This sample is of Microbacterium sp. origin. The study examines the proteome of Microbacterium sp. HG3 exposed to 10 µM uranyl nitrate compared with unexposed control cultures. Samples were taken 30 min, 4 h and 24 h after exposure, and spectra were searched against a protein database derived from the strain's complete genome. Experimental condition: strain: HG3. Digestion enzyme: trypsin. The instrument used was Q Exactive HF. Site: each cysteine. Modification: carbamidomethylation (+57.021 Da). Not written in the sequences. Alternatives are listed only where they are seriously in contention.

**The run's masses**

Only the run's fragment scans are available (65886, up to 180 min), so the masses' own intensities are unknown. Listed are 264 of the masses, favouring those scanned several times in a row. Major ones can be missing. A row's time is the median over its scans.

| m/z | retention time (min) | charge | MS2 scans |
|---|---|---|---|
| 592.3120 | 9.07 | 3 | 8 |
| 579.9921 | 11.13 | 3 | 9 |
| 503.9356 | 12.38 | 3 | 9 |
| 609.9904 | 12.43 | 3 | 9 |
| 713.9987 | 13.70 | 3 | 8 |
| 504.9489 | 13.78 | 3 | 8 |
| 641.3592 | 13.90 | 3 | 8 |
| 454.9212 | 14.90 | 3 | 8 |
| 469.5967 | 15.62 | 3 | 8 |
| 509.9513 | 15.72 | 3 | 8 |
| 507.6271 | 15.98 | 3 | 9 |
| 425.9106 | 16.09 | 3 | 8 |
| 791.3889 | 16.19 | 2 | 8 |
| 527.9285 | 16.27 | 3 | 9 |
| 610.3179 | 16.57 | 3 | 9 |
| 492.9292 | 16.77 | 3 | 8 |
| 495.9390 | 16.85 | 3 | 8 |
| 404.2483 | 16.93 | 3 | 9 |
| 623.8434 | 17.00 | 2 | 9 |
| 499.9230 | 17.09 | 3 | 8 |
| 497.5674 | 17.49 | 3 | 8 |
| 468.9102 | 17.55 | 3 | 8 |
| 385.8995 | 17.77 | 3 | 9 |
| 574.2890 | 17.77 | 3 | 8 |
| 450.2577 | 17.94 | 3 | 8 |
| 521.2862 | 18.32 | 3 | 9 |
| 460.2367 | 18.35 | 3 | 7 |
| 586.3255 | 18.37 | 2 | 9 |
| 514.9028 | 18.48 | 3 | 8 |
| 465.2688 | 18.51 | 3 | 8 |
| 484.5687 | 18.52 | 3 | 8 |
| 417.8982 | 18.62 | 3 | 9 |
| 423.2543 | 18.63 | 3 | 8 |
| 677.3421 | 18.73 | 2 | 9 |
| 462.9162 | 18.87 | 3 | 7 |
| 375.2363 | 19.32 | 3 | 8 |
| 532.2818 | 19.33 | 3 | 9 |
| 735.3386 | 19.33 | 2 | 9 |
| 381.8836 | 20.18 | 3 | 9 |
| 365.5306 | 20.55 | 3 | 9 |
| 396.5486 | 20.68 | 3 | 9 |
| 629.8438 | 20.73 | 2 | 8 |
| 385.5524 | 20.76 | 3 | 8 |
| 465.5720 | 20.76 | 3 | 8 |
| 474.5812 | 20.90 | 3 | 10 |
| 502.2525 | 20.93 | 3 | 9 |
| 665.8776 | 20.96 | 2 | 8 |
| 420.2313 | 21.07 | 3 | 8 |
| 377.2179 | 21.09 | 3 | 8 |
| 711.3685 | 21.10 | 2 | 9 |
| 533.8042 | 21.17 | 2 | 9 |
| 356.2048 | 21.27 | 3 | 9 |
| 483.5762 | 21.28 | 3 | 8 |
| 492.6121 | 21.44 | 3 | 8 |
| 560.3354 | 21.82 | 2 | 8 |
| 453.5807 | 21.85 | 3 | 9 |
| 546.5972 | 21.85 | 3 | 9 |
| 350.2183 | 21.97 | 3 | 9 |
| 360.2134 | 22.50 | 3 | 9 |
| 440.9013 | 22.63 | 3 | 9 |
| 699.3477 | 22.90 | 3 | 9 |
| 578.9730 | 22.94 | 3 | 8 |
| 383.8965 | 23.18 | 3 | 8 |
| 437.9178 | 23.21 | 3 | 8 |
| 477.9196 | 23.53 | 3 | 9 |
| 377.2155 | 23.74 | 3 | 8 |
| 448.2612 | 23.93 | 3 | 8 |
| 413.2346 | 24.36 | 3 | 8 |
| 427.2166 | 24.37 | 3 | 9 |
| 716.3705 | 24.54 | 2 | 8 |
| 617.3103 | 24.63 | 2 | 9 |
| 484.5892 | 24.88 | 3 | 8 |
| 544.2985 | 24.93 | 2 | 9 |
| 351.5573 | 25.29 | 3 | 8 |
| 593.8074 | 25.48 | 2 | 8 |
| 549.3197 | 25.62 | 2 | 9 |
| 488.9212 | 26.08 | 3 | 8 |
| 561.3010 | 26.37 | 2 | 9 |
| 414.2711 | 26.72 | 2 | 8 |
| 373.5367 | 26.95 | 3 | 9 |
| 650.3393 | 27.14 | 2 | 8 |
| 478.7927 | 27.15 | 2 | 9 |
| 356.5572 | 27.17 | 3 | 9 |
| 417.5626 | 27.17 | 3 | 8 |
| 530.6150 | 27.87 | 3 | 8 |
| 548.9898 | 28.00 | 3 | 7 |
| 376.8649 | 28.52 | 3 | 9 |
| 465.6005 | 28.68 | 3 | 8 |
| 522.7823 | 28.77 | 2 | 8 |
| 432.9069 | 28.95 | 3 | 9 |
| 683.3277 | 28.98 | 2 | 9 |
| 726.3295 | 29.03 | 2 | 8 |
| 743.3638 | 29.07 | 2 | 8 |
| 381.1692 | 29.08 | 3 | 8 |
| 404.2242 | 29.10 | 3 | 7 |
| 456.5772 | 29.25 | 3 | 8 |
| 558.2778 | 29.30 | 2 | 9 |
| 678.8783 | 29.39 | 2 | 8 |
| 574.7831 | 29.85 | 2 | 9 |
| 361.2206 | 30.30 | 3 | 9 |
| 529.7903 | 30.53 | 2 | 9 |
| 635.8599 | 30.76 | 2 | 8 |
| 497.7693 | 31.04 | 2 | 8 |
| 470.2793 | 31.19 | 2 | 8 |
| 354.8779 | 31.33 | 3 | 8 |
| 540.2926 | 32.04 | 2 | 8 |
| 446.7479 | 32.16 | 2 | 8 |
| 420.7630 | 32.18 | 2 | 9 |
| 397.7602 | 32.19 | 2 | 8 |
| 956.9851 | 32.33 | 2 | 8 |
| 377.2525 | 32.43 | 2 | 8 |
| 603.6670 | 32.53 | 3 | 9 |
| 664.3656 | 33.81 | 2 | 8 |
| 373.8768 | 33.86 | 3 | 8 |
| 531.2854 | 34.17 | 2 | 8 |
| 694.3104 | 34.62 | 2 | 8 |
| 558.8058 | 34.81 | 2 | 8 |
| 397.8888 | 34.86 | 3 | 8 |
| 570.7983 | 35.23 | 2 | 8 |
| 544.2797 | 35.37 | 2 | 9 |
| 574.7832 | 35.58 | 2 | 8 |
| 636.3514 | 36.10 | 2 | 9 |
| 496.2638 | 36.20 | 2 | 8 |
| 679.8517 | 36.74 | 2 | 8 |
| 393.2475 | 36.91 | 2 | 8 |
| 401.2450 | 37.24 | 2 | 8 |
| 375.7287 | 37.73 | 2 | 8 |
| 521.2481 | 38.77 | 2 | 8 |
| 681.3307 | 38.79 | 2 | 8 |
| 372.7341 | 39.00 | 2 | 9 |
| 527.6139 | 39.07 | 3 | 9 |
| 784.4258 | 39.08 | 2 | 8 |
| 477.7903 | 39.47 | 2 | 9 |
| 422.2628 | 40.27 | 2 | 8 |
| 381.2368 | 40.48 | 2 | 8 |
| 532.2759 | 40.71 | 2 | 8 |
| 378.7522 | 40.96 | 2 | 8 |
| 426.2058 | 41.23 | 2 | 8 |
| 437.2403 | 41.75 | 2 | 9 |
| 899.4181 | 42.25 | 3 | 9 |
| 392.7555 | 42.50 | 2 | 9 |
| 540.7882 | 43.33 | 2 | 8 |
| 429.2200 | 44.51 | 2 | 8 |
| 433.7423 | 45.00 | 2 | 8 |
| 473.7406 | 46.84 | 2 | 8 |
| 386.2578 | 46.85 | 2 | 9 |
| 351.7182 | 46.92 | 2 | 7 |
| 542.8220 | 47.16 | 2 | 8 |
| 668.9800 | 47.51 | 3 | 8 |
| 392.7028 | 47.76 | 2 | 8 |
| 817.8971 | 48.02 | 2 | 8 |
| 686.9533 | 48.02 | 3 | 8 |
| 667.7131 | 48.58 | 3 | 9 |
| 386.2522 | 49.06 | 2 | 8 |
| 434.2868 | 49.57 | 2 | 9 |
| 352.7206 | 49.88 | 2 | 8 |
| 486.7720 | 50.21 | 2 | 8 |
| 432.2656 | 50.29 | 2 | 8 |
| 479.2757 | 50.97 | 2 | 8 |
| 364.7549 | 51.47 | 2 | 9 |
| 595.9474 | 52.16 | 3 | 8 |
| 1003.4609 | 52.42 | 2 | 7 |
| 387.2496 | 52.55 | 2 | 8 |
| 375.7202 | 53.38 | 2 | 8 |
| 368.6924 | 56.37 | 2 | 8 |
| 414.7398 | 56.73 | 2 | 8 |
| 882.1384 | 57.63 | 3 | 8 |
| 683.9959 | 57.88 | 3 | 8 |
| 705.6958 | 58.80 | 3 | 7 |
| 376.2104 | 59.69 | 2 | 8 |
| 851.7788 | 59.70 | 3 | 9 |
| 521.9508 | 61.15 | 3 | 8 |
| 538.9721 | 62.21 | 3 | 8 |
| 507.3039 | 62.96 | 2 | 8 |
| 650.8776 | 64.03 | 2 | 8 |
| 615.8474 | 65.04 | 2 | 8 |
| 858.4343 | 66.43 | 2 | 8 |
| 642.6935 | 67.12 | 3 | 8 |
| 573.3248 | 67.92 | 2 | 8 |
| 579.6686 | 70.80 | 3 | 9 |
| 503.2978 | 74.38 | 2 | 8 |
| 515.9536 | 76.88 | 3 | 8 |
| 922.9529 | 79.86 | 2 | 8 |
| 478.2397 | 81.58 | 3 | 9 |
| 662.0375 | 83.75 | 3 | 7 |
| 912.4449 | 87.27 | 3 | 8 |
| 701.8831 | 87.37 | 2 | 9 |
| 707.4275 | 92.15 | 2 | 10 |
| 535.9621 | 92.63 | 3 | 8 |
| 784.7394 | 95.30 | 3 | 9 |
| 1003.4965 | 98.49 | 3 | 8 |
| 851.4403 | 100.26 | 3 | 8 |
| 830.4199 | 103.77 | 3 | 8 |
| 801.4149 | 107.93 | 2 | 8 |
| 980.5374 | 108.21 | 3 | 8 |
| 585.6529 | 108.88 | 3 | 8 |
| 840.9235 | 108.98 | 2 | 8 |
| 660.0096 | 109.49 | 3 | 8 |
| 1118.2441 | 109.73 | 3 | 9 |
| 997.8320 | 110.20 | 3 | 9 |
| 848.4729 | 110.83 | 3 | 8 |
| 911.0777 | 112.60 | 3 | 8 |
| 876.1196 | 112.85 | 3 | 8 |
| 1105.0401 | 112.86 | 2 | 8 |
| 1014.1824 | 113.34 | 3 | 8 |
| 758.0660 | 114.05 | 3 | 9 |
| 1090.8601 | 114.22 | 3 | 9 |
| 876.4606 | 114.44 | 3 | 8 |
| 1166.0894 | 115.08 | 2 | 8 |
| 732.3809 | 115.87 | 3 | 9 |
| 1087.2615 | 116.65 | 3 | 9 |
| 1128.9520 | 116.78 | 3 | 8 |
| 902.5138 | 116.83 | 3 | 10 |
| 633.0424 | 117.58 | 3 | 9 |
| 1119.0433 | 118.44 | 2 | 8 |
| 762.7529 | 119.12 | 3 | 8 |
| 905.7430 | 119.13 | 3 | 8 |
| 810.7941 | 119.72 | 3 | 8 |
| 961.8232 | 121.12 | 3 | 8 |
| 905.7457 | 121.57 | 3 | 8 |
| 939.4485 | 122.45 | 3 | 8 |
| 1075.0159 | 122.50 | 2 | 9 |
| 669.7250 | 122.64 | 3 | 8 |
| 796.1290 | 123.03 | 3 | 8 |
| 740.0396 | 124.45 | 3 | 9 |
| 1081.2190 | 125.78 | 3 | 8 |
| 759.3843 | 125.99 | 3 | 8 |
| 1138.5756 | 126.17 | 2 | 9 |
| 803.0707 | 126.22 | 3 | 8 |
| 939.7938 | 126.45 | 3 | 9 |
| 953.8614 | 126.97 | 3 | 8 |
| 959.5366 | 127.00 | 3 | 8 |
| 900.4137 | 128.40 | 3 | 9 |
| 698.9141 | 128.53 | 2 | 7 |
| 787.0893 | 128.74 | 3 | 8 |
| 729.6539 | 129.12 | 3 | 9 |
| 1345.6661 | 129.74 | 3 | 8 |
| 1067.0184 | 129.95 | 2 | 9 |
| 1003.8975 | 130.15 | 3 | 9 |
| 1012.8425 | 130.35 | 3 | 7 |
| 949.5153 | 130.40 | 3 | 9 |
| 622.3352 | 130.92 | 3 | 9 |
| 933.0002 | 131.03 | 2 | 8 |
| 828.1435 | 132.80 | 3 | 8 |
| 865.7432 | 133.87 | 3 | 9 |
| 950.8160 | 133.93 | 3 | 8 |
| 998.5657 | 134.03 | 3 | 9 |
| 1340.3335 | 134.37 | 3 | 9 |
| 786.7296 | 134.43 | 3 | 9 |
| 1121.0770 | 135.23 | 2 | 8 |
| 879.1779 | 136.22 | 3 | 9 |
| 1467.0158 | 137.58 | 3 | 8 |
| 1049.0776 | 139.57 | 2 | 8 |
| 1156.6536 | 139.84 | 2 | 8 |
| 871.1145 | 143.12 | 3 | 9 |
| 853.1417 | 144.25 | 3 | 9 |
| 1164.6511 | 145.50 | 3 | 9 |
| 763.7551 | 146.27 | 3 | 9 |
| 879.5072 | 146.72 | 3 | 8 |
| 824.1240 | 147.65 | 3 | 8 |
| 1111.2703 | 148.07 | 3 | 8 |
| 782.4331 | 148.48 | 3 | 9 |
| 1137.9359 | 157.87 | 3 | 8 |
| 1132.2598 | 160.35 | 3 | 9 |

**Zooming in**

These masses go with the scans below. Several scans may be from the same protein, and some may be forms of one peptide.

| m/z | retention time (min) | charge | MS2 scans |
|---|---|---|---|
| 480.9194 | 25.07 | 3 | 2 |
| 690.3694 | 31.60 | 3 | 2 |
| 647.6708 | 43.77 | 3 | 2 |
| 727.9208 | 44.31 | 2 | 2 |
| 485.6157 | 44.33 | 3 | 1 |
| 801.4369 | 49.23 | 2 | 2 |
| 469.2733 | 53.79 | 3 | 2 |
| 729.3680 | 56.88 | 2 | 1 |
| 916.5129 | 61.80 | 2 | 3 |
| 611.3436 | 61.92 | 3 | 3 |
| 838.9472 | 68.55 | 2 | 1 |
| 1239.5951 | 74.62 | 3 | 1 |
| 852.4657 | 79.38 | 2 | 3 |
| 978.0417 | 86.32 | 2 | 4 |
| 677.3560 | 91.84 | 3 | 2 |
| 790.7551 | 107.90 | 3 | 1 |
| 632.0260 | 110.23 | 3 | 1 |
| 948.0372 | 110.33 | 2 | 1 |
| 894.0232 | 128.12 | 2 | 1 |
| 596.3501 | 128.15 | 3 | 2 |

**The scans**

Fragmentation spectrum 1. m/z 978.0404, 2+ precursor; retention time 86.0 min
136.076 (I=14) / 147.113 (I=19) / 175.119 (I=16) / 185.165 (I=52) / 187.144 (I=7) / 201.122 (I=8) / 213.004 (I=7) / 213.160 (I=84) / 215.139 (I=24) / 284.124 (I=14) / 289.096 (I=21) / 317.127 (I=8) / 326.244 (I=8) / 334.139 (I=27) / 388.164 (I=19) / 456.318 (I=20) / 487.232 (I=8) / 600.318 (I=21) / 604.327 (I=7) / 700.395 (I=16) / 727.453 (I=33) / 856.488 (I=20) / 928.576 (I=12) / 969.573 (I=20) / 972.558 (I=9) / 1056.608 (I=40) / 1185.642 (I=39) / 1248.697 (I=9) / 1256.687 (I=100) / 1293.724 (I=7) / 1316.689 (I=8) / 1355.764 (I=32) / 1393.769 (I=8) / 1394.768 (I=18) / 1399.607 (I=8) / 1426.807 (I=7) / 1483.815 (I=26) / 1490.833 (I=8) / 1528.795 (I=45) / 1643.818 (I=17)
Peaks accounted for:
  175.119 y1 +R
  727.453 y7
  856.488 y8 +E
  969.573 y9 +I
  1056.608 y10 +S
  1185.642 y11 +E
  1256.687 y12 +A
  1355.764 y13 +V
  1426.807 y14 +A
  1483.815 y15 +G
  213.160 b2 +VI
  600.318 b6
  185.165 a2
  187.144 int LT-CO
  201.122 int SI
  215.139 int LT
  289.096 int CGA
  317.127 int VCG
  388.164 int VCGA
Putative peptide: VIVCGAVAESIEPVLTAAR, confident, 99%

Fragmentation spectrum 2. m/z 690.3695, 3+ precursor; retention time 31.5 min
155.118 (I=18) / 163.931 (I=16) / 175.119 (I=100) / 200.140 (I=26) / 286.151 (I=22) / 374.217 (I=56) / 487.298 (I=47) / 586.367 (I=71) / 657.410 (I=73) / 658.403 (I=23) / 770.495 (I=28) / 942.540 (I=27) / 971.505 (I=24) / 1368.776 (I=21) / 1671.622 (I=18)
Peaks accounted for:
  175.119 y1 +R
  374.217 y3 +AQ
  487.298 y4 +L
  586.367 y5 +V
  657.410 y6 +A
  770.495 y7 +L
  942.540 y9 +GD
  200.140 b2 +KA
  286.151 y2-NH3
Putative peptide: KACQGRPVTEGDLAVLAQR, probable, 90%

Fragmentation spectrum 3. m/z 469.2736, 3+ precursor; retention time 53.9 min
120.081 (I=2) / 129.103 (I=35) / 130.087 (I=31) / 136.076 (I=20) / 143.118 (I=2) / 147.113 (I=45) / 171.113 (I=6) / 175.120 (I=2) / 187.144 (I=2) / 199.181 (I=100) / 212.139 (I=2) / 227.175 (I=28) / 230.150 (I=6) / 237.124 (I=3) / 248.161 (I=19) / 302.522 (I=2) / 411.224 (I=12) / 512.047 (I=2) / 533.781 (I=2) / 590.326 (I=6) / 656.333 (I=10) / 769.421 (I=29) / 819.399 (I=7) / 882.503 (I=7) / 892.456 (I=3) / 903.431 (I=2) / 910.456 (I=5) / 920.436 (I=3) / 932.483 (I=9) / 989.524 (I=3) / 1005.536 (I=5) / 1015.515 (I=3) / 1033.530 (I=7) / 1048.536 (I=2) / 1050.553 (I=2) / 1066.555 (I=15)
Peaks accounted for:
  147.113 y1 +K
  248.161 y2 +T
  411.224 y3 +Y
  910.456 y7
  1066.555 y9 +GV
  533.781 y9 2+
  590.326 y10 2+ +L
  227.175 b2 +IL
  129.103 y1-H2O
  130.087 y1-NH3
  230.150 y2-H2O
  892.456 y7-H2O
  1048.536 y9-H2O
  199.181 a2
  143.118 int LG-CO
  171.113 int LG
  136.076 immonium Y
Putative peptide: ILLGVDRLDYTK, confident, 99%

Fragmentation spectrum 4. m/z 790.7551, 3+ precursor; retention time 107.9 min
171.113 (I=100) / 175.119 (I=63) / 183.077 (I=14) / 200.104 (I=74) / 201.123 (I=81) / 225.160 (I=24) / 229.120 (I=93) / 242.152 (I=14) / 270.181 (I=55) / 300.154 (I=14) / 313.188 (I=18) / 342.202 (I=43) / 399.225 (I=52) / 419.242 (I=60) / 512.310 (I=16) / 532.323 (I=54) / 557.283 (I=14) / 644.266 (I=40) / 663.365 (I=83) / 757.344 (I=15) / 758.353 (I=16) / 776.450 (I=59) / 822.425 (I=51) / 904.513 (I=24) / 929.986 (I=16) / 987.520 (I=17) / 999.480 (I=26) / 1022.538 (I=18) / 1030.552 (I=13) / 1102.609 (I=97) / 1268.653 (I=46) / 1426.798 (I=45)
Peaks accounted for:
  175.119 y1 +R
  419.242 y3 +PF
  532.323 y4 +L
  663.365 y5 +M
  776.450 y6 +L
  904.513 y7 +Q
  1102.609 y9 +PT
  929.986 y16 2+
  171.113 b2 +GI
  270.181 b3 +V
  399.225 b4 +E
  512.310 b5 +L
  1268.653 b12
  201.123 int VE-CO
  229.120 int VE
  242.152 int QL
  342.202 int IVE
Putative peptide: GIVELIAERGDDPTQLMLPFR, confident, 99%

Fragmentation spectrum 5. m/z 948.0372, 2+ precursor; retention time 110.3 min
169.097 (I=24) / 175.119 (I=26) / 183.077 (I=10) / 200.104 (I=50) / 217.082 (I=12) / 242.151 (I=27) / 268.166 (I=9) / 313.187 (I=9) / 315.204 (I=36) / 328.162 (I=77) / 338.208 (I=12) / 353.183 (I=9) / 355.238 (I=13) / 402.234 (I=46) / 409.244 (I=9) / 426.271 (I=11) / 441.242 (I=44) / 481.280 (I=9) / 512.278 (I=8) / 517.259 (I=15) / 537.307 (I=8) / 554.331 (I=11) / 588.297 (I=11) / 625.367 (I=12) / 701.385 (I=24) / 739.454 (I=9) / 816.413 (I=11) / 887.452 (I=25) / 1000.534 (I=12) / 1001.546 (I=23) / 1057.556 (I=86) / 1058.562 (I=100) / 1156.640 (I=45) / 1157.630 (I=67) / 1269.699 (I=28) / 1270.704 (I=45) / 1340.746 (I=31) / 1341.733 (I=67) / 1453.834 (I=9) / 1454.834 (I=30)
Peaks accounted for:
  315.204 y3 +PAK
  402.234 y4 +S
  517.259 y5 +D
  588.297 y6 +A
  701.385 y7 +L
  816.413 y8 +D
  887.452 y9 +A
  1000.534 y10 +L
  1057.556 y11 +G
  1156.640 y12 +V
  1269.699 y13 +L
  1340.746 y14 +A
  1453.834 y15 +L
  200.104 b2 +AQ
  328.162 b3 +Q
  441.242 b4 +L
  554.331 b5 +L
  625.367 b6 +A
  183.077 b2-NH3
  537.307 b5-NH3
  169.097 int PA
  242.151 int QL
  355.238 int QLL
  426.271 int QLLA
  1001.546 y10 13C
  1058.562 y11 13C
  1270.704 y13 13C
  1454.834 y15 13C
Putative peptide: AQQLLALVGLADLADSPAK selected as M+1, confident, 99%

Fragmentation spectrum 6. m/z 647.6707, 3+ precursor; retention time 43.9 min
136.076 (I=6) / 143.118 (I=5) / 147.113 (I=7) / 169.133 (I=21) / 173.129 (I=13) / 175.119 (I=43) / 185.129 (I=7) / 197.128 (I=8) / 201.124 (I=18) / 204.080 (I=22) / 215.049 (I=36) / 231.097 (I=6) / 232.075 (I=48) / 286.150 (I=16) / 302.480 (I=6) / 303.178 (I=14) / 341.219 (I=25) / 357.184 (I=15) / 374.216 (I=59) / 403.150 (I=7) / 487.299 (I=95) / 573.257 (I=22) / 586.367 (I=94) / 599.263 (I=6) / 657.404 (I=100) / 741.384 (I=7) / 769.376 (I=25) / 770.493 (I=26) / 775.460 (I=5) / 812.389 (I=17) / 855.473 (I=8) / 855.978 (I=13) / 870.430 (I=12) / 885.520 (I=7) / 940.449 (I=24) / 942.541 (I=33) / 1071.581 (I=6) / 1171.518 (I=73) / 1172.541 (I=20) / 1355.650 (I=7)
Against scan 2, the neutral mass is about 128.10 Da lighter. Recurring here: that scan's y1, y3, y4, y5, y6, y7 and y9.
Peaks accounted for:
  175.119 y1 +R
  303.178 y2 +Q
  374.216 y3 +A
  487.299 y4 +L
  586.367 y5 +V
  657.404 y6 +A
  770.493 y7 +L
  885.520 y8 +D
  942.541 y9 +G
  1071.581 y10 +E
  855.473 y16 2+
  232.075 b2 +AC
  573.257 b5 +QGR
  769.376 b7 +PV
  870.430 b8 +T
  1171.518 b11 +EGD
  1355.650 b13 +LA
  286.150 y2-NH3
  357.184 y3-NH3
  204.080 a2
  741.384 a7
  169.133 int PV-CO
  173.129 int VT-CO
  185.129 int LA
  197.128 int PV
  201.124 int VT
  231.097 int TE
  403.150 int TEGD
  855.978 y16 2+ 13C
Putative peptide: ACQGRPVTEGDLAVLAQR, confident, 99%

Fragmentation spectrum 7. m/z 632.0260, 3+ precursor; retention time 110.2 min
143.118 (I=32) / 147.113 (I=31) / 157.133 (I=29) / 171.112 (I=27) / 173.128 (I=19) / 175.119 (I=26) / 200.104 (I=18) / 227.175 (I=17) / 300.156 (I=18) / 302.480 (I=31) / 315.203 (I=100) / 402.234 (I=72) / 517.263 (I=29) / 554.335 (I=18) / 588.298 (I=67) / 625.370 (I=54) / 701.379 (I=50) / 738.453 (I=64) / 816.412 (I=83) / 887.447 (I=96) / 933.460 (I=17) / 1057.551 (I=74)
Peaks accounted for:
  147.113 y1 +K
  315.203 y3 +PA
  402.234 y4 +S
  517.263 y5 +D
  588.298 y6 +A
  701.379 y7 +L
  816.412 y8 +D
  887.447 y9 +A
  1057.551 y11 +GL
  200.104 b2 +AQ
  554.335 b5 +QLL
  625.370 b6 +A
  738.453 b7 +L
  143.118 int GL-CO
  171.112 int GL
  227.175 int LL
  300.156 int LAD
Putative peptide: AQQLLALVGLADLADSPAK, confident, 99%

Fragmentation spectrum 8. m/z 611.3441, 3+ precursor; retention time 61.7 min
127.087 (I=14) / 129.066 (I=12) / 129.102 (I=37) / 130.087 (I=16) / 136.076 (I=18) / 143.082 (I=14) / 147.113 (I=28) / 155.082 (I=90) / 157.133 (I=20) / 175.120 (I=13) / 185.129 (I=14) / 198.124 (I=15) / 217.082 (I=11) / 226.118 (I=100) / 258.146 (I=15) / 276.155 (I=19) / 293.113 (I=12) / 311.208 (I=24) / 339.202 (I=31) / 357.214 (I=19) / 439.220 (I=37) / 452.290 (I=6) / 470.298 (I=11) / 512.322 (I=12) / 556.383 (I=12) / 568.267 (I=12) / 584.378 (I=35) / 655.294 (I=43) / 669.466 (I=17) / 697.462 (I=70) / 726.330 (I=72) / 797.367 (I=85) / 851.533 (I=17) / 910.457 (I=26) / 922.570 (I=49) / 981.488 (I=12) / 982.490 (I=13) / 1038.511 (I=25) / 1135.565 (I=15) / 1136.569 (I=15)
Peaks accounted for:
  147.113 y1 +K
  276.155 y2 +E
  439.220 y3 +Y
  568.267 y4 +E
  655.294 y5 +S
  726.330 y6 +A
  797.367 y7 +A
  910.457 y8 +L
  981.488 y9 +A
  1038.511 y10 +G
  1135.565 y11 +P
  584.378 b6
  697.462 b7 +L
  851.533 b9 +PG
  922.570 b10 +A
  129.102 y1-H2O
  130.087 y1-NH3
  258.146 y2-H2O
  556.383 a6
  669.466 a7
  127.087 int PG-CO
  129.066 int GA
  143.082 int AA
  155.082 int PG
  157.133 int AL-CO
  185.129 int AL
  217.082 int SE
  226.118 int PGA
  293.113 int EY
  339.202 int LPGA
  357.214 int SVIG
  136.076 immonium Y
  982.490 y9 13C
  1136.569 y11 13C
Putative peptide: KVSVIGLPGALAASEYEK, possible, 50%; KVSVIGIPGALAASEYEK, possible, 50%

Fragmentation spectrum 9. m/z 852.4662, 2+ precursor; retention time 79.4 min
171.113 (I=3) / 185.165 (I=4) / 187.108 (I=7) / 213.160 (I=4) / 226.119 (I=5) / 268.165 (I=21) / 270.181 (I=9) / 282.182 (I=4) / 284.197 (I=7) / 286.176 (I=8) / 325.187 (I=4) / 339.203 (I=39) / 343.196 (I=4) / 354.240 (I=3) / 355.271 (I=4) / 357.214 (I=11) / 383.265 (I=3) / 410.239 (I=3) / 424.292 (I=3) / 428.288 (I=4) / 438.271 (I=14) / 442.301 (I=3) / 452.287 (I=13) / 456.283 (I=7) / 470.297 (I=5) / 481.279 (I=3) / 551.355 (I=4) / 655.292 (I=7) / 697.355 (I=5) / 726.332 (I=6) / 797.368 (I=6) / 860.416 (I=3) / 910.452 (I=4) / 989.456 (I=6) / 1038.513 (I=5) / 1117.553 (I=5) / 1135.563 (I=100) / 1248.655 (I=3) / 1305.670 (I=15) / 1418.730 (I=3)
Peaks accounted for:
  655.292 y5
  726.332 y6 +A
  797.368 y7 +A
  910.452 y8 +L
  1038.513 y10 +GA
  1135.563 y11 +P
  1248.655 y12 +L
  1305.670 y13 +G
  187.108 b2 +VS
  286.176 b3 +V
  456.283 b5 +IG
  1117.553 y11-H2O
  268.165 b3-H2O
  438.271 b5-H2O
  551.355 b6-H2O
  428.288 a5
  171.113 int IG
  185.165 int VI-CO
  213.160 int VI
  226.119 int PGA
  270.181 int VIG
  284.197 int IGL
  325.187 int GLPG
  339.203 int LPGA
  343.196 int LAAS
  357.214 int SVIG
  383.265 int VIGL
  410.239 int PGALA
  481.279 int PGALAA
Putative peptide: VSVIGLPGALAASEYEK, possible, 50%; VSVIGIPGALAASEYEK, possible, 50%

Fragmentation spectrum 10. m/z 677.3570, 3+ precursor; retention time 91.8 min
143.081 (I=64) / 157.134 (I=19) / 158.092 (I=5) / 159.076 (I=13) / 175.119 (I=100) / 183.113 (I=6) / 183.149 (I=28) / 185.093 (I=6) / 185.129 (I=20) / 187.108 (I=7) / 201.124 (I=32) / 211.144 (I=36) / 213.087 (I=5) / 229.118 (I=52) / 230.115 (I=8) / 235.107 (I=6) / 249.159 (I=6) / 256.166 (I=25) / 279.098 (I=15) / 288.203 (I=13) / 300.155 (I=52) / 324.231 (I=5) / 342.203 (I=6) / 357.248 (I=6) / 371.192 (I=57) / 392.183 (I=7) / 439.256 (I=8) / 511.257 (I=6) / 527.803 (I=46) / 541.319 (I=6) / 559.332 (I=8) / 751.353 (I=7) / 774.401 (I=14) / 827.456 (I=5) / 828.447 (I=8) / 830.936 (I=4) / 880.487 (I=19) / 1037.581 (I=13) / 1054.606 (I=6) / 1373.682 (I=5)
Peaks accounted for:
  175.119 y1 +R
  559.332 y4 +RLD
  1054.606 y9
  527.803 y9 2+
  143.081 b2 +AA
  256.166 b3 +L
  371.192 b4 +D
  158.092 y1-NH3
  541.319 y4-H2O
  1037.581 y9-NH3
  157.134 int AL-CO
  183.149 int PI-CO
  185.093 int DP-CO
  185.129 int AL
  201.124 int LD-CO
  211.144 int PI
  213.087 int DP
  229.118 int LD
  279.098 int YD
  300.155 int ALD
  342.203 int LDL
  392.183 int DLY
Putative peptide: AALDLYDVDPIGLDRLDR, probable, 90%

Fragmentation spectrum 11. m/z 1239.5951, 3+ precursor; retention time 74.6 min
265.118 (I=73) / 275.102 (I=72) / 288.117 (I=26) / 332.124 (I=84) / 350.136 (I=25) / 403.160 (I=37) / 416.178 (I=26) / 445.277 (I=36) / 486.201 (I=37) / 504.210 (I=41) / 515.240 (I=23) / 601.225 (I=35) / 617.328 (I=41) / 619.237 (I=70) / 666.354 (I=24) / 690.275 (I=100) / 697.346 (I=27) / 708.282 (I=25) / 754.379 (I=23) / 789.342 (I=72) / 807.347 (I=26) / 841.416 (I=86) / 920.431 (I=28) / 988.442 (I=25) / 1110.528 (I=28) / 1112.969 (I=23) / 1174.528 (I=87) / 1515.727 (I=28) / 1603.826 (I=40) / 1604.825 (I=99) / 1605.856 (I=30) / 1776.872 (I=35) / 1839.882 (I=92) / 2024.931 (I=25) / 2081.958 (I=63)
Peaks accounted for: no assignments
Putative peptide: no peptide assigned

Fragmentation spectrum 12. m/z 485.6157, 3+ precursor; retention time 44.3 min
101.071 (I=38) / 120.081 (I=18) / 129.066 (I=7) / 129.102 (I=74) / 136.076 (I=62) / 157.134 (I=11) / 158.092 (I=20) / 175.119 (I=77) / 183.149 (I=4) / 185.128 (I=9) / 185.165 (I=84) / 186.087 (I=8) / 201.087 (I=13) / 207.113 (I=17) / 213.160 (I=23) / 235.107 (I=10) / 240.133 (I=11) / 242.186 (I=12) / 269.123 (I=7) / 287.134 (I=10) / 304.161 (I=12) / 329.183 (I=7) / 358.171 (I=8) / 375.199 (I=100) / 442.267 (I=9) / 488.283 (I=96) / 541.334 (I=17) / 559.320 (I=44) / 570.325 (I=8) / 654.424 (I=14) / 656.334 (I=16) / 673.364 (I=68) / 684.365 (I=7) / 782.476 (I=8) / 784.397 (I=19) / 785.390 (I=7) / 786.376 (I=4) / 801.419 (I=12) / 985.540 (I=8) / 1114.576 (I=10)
Peaks accounted for:
  175.119 y1 +R
  304.161 y2 +E
  375.199 y3 +A
  488.283 y4 +L
  559.320 y5 +A
  673.364 y6 +N
  801.419 y7 +Q
  985.540 y9 +AL
  1114.576 y10 +E
  213.160 b2 +VL
  541.334 b5 +KEA
  654.424 b6 +L
  782.476 b7 +Q
  158.092 y1-NH3
  287.134 y2-NH3
  358.171 y3-NH3
  656.334 y6-NH3
  784.397 y7-NH3
  185.165 a2
  157.134 int AL-CO
  185.128 int AL
  186.087 int NA
  201.087 int EA
  242.186 int LK
  329.183 int KEA
  442.267 int LKEA
  101.071 immonium Q
Putative peptide: VLKEALQNALAER, confident, 99%

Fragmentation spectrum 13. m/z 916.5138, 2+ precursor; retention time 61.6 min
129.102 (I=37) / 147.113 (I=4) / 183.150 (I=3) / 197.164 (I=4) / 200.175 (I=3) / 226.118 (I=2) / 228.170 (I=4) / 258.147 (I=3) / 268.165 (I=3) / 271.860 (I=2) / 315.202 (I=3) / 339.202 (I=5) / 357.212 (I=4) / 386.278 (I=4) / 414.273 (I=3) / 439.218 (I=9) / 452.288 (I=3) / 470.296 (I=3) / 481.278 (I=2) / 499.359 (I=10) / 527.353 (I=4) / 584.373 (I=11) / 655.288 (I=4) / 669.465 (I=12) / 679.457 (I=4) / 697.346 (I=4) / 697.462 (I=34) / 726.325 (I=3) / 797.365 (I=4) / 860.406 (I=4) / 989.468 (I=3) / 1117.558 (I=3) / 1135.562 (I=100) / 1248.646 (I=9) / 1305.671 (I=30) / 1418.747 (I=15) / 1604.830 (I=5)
Peaks accounted for:
  147.113 y1 +K
  439.218 y3 +YE
  655.288 y5 +SE
  726.325 y6 +A
  797.365 y7 +A
  1135.562 y11
  1248.646 y12 +L
  1305.671 y13 +G
  1418.747 y14 +I
  1604.830 y16 +SV
  228.170 b2 +KV
  315.202 b3 +S
  414.273 b4 +V
  527.353 b5 +I
  584.373 b6 +G
  697.462 b7 +L
  129.102 y1-H2O
  258.147 y2-H2O
  1117.558 y11-H2O
  679.457 b7-H2O
  200.175 a2
  386.278 a4
  499.359 a5
  669.465 a7
  226.118 int PGA
  268.165 int GLP
  339.202 int LPGA
  357.212 int SVIG
  481.278 int PGALAA
Putative peptide: KVSVIGLPGALAASEYEK, possible, 50%; KVSVIGIPGALAASEYEK, possible, 50%

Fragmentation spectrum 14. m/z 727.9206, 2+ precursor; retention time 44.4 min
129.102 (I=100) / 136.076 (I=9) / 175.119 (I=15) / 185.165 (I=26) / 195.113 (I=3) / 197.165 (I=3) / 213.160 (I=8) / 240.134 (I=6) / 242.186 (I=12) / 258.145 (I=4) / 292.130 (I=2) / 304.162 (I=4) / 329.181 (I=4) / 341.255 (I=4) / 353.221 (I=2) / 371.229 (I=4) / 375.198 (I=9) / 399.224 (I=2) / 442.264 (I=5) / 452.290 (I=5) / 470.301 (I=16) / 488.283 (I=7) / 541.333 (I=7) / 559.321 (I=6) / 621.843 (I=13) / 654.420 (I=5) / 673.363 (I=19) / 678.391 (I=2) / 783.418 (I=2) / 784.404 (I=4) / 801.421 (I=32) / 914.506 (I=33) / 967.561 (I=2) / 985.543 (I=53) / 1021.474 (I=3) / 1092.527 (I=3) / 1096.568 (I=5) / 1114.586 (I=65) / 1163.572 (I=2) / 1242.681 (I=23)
The same neutral mass as scan 12, in a different charge state and at about the same time. Recurring here: scan 12's y2, y3, y4, y5, y6, y7, y9 and y10.
Peaks accounted for:
  175.119 y1 +R
  304.162 y2 +E
  375.198 y3 +A
  488.283 y4 +L
  559.321 y5 +A
  673.363 y6 +N
  801.421 y7 +Q
  914.506 y8 +L
  985.543 y9 +A
  1114.586 y10 +E
  1242.681 y11 +K
  621.843 y11 2+
  678.391 y12 2+ +L
  213.160 b2 +VL
  341.255 b3 +K
  470.301 b4 +E
  541.333 b5 +A
  654.420 b6 +L
  967.561 b9 +QNA
  783.418 y7-H2O
  1096.568 y10-H2O
  452.290 b4-H2O
  185.165 a2
  240.134 int KE-H2O
  242.186 int LK
  258.145 int KE
  329.181 int KEA
  353.221 int LKE-H2O
  371.229 int LKE
  442.264 int LKEA
Putative peptide: VLKEALQNALAER, confident, 99%

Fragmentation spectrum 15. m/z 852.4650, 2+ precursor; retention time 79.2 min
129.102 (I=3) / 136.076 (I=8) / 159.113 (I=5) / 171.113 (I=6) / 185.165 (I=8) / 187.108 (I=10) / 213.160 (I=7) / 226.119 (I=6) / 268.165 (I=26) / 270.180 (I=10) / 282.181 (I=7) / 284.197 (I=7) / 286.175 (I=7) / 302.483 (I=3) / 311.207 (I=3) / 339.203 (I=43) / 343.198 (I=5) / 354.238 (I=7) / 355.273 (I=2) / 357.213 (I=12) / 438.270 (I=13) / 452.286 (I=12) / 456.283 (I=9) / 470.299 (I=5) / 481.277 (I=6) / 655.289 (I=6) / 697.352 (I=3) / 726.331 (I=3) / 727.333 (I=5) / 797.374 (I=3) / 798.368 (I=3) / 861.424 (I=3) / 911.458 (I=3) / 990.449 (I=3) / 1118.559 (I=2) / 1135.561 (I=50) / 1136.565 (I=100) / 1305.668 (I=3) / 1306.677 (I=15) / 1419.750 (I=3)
Peaks accounted for:
  655.289 y5
  726.331 y6 +A
  797.374 y7 +A
  1135.561 y11
  1305.668 y13 +GL
  187.108 b2 +VS
  286.175 b3 +V
  456.283 b5 +IG
  129.102 y1-H2O
  268.165 b3-H2O
  438.270 b5-H2O
  159.113 a2
  226.119 int PGA
  270.180 int VIG
  284.197 int IGL
  339.203 int LPGA
  343.198 int LAAS
  357.213 int SVIG
  481.277 int PGALAA
  136.076 immonium Y
Putative peptide: VSVIGLPGALAASEYEK, possible, 50%; VSVIGIPGALAASEYEK, possible, 50%

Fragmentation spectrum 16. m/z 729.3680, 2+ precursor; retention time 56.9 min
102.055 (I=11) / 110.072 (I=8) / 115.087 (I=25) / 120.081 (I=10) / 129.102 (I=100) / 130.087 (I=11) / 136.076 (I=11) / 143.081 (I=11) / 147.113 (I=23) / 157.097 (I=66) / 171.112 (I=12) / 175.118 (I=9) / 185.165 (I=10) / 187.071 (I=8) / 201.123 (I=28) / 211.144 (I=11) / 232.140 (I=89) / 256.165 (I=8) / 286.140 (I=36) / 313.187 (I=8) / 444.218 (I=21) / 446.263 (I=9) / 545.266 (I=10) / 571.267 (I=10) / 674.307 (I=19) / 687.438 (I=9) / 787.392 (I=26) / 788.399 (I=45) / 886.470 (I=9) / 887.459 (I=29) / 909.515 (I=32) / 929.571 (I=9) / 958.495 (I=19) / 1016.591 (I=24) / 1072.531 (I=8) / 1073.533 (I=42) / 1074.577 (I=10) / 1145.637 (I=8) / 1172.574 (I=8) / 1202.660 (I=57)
Peaks accounted for:
  175.118 y1 +R
  232.140 y2 +G
  444.218 y4 +PD
  545.266 y5 +T
  674.307 y6 +E
  787.392 y7 +L
  886.470 y8 +V
  1072.531 y10 +DA
  157.097 b2 +GV
  286.140 b3 +E
  571.267 b6 +VDA
  129.102 a2
  171.112 int AV
  187.071 int DA
  102.055 immonium E
  788.399 y7 13C
  1073.533 y10 13C
Putative peptide: GVEVDAVLETPDGR selected as M+1, confident, 99%

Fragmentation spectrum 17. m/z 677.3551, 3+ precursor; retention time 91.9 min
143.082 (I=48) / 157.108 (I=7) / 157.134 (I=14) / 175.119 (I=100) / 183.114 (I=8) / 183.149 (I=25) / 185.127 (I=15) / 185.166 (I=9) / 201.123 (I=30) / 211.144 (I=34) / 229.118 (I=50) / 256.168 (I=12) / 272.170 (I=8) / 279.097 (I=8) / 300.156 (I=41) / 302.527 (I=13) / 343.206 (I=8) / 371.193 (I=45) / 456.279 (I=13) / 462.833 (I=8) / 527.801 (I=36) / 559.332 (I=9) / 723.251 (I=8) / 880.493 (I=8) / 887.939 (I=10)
The same precursor as scan 10 and at about the same time. Shared peaks include scan 10's b2, b3, b4, y1, y4 and y9 2+.
Peaks accounted for:
  175.119 y1 +R
  559.332 y4 +RLD
  527.801 y9 2+
  887.939 y15 2+
  143.082 b2 +AA
  256.168 b3 +L
  371.193 b4 +D
  157.108 y1-H2O
  157.134 int AL-CO
  183.149 int PI-CO
  185.127 int AL
  201.123 int LD-CO
  211.144 int PI
  229.118 int LD
  279.097 int YD
  300.156 int ALD
Putative peptide: AALDLYDVDPIGLDRLDR, probable, 90%

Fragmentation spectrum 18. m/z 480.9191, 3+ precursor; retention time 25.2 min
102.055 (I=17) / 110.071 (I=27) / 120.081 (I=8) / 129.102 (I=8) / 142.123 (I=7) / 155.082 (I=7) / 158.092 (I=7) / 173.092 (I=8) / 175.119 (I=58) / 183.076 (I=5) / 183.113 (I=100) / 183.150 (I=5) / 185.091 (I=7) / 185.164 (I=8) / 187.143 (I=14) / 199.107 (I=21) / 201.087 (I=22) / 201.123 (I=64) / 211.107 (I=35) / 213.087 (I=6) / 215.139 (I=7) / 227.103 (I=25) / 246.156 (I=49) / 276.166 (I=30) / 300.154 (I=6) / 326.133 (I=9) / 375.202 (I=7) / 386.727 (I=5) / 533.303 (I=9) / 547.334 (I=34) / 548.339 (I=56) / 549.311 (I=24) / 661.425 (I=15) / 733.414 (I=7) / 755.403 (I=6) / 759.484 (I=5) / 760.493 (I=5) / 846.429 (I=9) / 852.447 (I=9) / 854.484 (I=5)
Peaks accounted for:
  175.119 y1 +R
  246.156 y2 +A
  375.202 y3 +E
  386.727 y7 2+
  549.311 y10 2+ +PEV
  158.092 y1-NH3
  854.484 y8-NH3
  211.107 b2-H2O
  326.133 b3-H2O
  102.055 a1
  201.123 a2
Putative peptide: EVDPEVAGRIEAR, probable, 90%

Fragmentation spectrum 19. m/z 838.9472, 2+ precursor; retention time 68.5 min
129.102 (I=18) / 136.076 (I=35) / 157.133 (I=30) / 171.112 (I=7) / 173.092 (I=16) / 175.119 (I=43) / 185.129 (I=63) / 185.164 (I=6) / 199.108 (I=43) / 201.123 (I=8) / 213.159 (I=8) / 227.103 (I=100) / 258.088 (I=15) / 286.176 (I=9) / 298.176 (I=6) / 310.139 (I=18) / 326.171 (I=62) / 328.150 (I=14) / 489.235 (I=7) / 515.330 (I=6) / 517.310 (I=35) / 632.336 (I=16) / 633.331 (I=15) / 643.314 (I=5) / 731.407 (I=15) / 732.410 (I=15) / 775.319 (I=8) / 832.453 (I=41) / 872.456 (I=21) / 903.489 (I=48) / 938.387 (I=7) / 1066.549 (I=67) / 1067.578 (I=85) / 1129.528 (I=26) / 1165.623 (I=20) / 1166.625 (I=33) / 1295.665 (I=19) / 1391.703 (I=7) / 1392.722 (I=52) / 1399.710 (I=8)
Peaks accounted for:
  175.119 y1 +R
  517.310 y5
  632.336 y6 +D
  731.407 y7 +V
  832.453 y8 +T
  903.489 y9 +A
  1066.549 y10 +Y
  1165.623 y11 +V
  185.129 b2 +LA
  286.176 b3 +T
  157.133 a2
  171.112 int TP-CO
  173.092 int AT
  199.108 int TP
  201.123 int TV
  227.103 int PE
  310.139 int TPE-H2O
  326.171 int PEV
  328.150 int TPE
  489.235 int PEVY
  136.076 immonium Y
Putative peptide: LATPEVYATVDAASLR, confident, 99%

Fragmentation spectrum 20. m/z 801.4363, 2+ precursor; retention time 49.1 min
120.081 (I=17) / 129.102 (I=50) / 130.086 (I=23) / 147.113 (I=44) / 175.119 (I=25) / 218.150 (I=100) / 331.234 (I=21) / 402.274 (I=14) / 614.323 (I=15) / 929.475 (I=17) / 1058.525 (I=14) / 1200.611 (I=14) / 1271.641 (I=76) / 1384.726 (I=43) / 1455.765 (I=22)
Peaks accounted for:
  147.113 y1 +K
  218.150 y2 +A
  331.234 y3 +I
  402.274 y4 +A
  614.323 b6
  929.475 b9 +PFA
  1058.525 b10 +E
  1200.611 b12 +AA
  1271.641 b13 +A
  1384.726 b14 +I
  1455.765 b15 +A
  129.102 y1-H2O
  130.086 y1-NH3
  120.081 immonium F
Putative peptide: LRDAGTPFAEAAAIAK, probable, 90%

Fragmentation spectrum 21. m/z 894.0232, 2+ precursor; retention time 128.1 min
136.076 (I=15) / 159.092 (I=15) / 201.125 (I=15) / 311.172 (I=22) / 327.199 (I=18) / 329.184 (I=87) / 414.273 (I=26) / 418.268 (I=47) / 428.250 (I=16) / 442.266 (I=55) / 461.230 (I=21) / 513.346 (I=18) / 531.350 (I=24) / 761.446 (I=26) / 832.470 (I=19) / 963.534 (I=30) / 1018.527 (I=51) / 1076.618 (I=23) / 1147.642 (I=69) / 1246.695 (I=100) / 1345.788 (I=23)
Peaks accounted for:
  418.268 y4
  531.350 y5 +I
  761.446 y7 +TE
  832.470 y8 +A
  963.534 y9 +M
  1076.618 y10 +L
  1147.642 y11 +A
  1246.695 y12 +V
  1345.788 y13 +V
  329.184 b3 +LTN
  442.266 b4 +L
  513.346 y5-H2O
  311.172 b3-H2O
  414.273 a4
  428.250 int TNLV
Putative peptide: LTNLVVALMATEIGLTK, confident, 99%

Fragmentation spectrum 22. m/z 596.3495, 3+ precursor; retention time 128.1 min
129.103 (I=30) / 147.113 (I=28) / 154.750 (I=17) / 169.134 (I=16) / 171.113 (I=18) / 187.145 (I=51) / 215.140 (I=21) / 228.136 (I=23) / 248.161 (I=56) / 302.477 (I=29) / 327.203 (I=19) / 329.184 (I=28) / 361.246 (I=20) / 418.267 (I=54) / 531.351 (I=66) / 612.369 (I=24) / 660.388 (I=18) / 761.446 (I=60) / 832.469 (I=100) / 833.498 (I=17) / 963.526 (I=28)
The same neutral mass as scan 21, at another charge and at about the same time. Recurring here: that scan's b3, y4, y5, y7, y8 and y9.
Peaks accounted for:
  147.113 y1 +K
  248.161 y2 +T
  361.246 y3 +L
  418.267 y4 +G
  531.351 y5 +I
  660.388 y6 +E
  761.446 y7 +T
  832.469 y8 +A
  963.526 y9 +M
  215.140 b2 +LT
  329.184 b3 +N
  129.103 y1-H2O
  187.145 a2
  171.113 int VA
  228.136 int NL
  327.203 int NLV
Putative peptide: LTNLVVALMATEIGLTK, confident, 99%

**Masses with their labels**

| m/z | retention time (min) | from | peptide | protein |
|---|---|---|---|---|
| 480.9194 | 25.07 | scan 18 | EVDPEVAGRIEAR | - |
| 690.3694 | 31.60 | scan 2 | KACQGRPVTEGDLAVLAQR | nrdR |
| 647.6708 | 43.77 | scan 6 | ACQGRPVTEGDLAVLAQR | nrdR |
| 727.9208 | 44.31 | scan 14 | VLKEALQNALAER | - |
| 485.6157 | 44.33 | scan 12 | VLKEALQNALAER | - |
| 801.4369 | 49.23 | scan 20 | LRDAGTPFAEAAAIAK | - |
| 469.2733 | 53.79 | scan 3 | ILLGVDRLDYTK | Trehalose-6-phosphate synthase (A0AAJ5SJM2) |
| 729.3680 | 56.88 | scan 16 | GVEVDAVLETPDGR selected as M+1 | - |
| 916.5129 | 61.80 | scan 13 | KVSVIGLPGALAASEYEK (I or L uncertain) | Isocitrate lyase/phosphoenolpyruvate mutase family protein (A0AAJ5SH37) |
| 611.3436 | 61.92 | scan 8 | KVSVIGLPGALAASEYEK (I or L uncertain) | Isocitrate lyase/phosphoenolpyruvate mutase family protein (A0AAJ5SH37) |
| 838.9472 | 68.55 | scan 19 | LATPEVYATVDAASLR | - |
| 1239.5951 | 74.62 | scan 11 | no label | - |
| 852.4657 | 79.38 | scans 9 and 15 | VSVIGLPGALAASEYEK (I or L uncertain) | Isocitrate lyase/phosphoenolpyruvate mutase family protein (A0AAJ5SH37) |
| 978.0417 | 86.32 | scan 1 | VIVCGAVAESIEPVLTAAR | ROK family protein (A0AAJ5VAZ8) |
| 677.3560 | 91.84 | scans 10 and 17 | AALDLYDVDPIGLDRLDR | - |
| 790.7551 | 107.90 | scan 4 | GIVELIAERGDDPTQLMLPFR | - |
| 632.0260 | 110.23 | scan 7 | AQQLLALVGLADLADSPAK | - |
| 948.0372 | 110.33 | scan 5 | AQQLLALVGLADLADSPAK selected as M+1 | - |
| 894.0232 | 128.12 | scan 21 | LTNLVVALMATEIGLTK | WYL domain-containing protein (A0AAJ5VE97) |
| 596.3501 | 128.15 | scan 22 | LTNLVVALMATEIGLTK | WYL domain-containing protein (A0AAJ5VE97) |

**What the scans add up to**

- Scans 2 and 6: 2 peptides of Transcriptional regulator NrdR (nrdR, A0ACD4BAF9, Microbacterium maritypicum). These scans cover residues 69-87 of its 156 residues.
- Scans 8, 9, 13 and 15: 2 peptides of Isocitrate lyase/phosphoenolpyruvate mutase family protein (PWF71_09870, A0AAJ5SH37, Microbacterium maritypicum). These scans cover residues 198-215 of its 256 residues.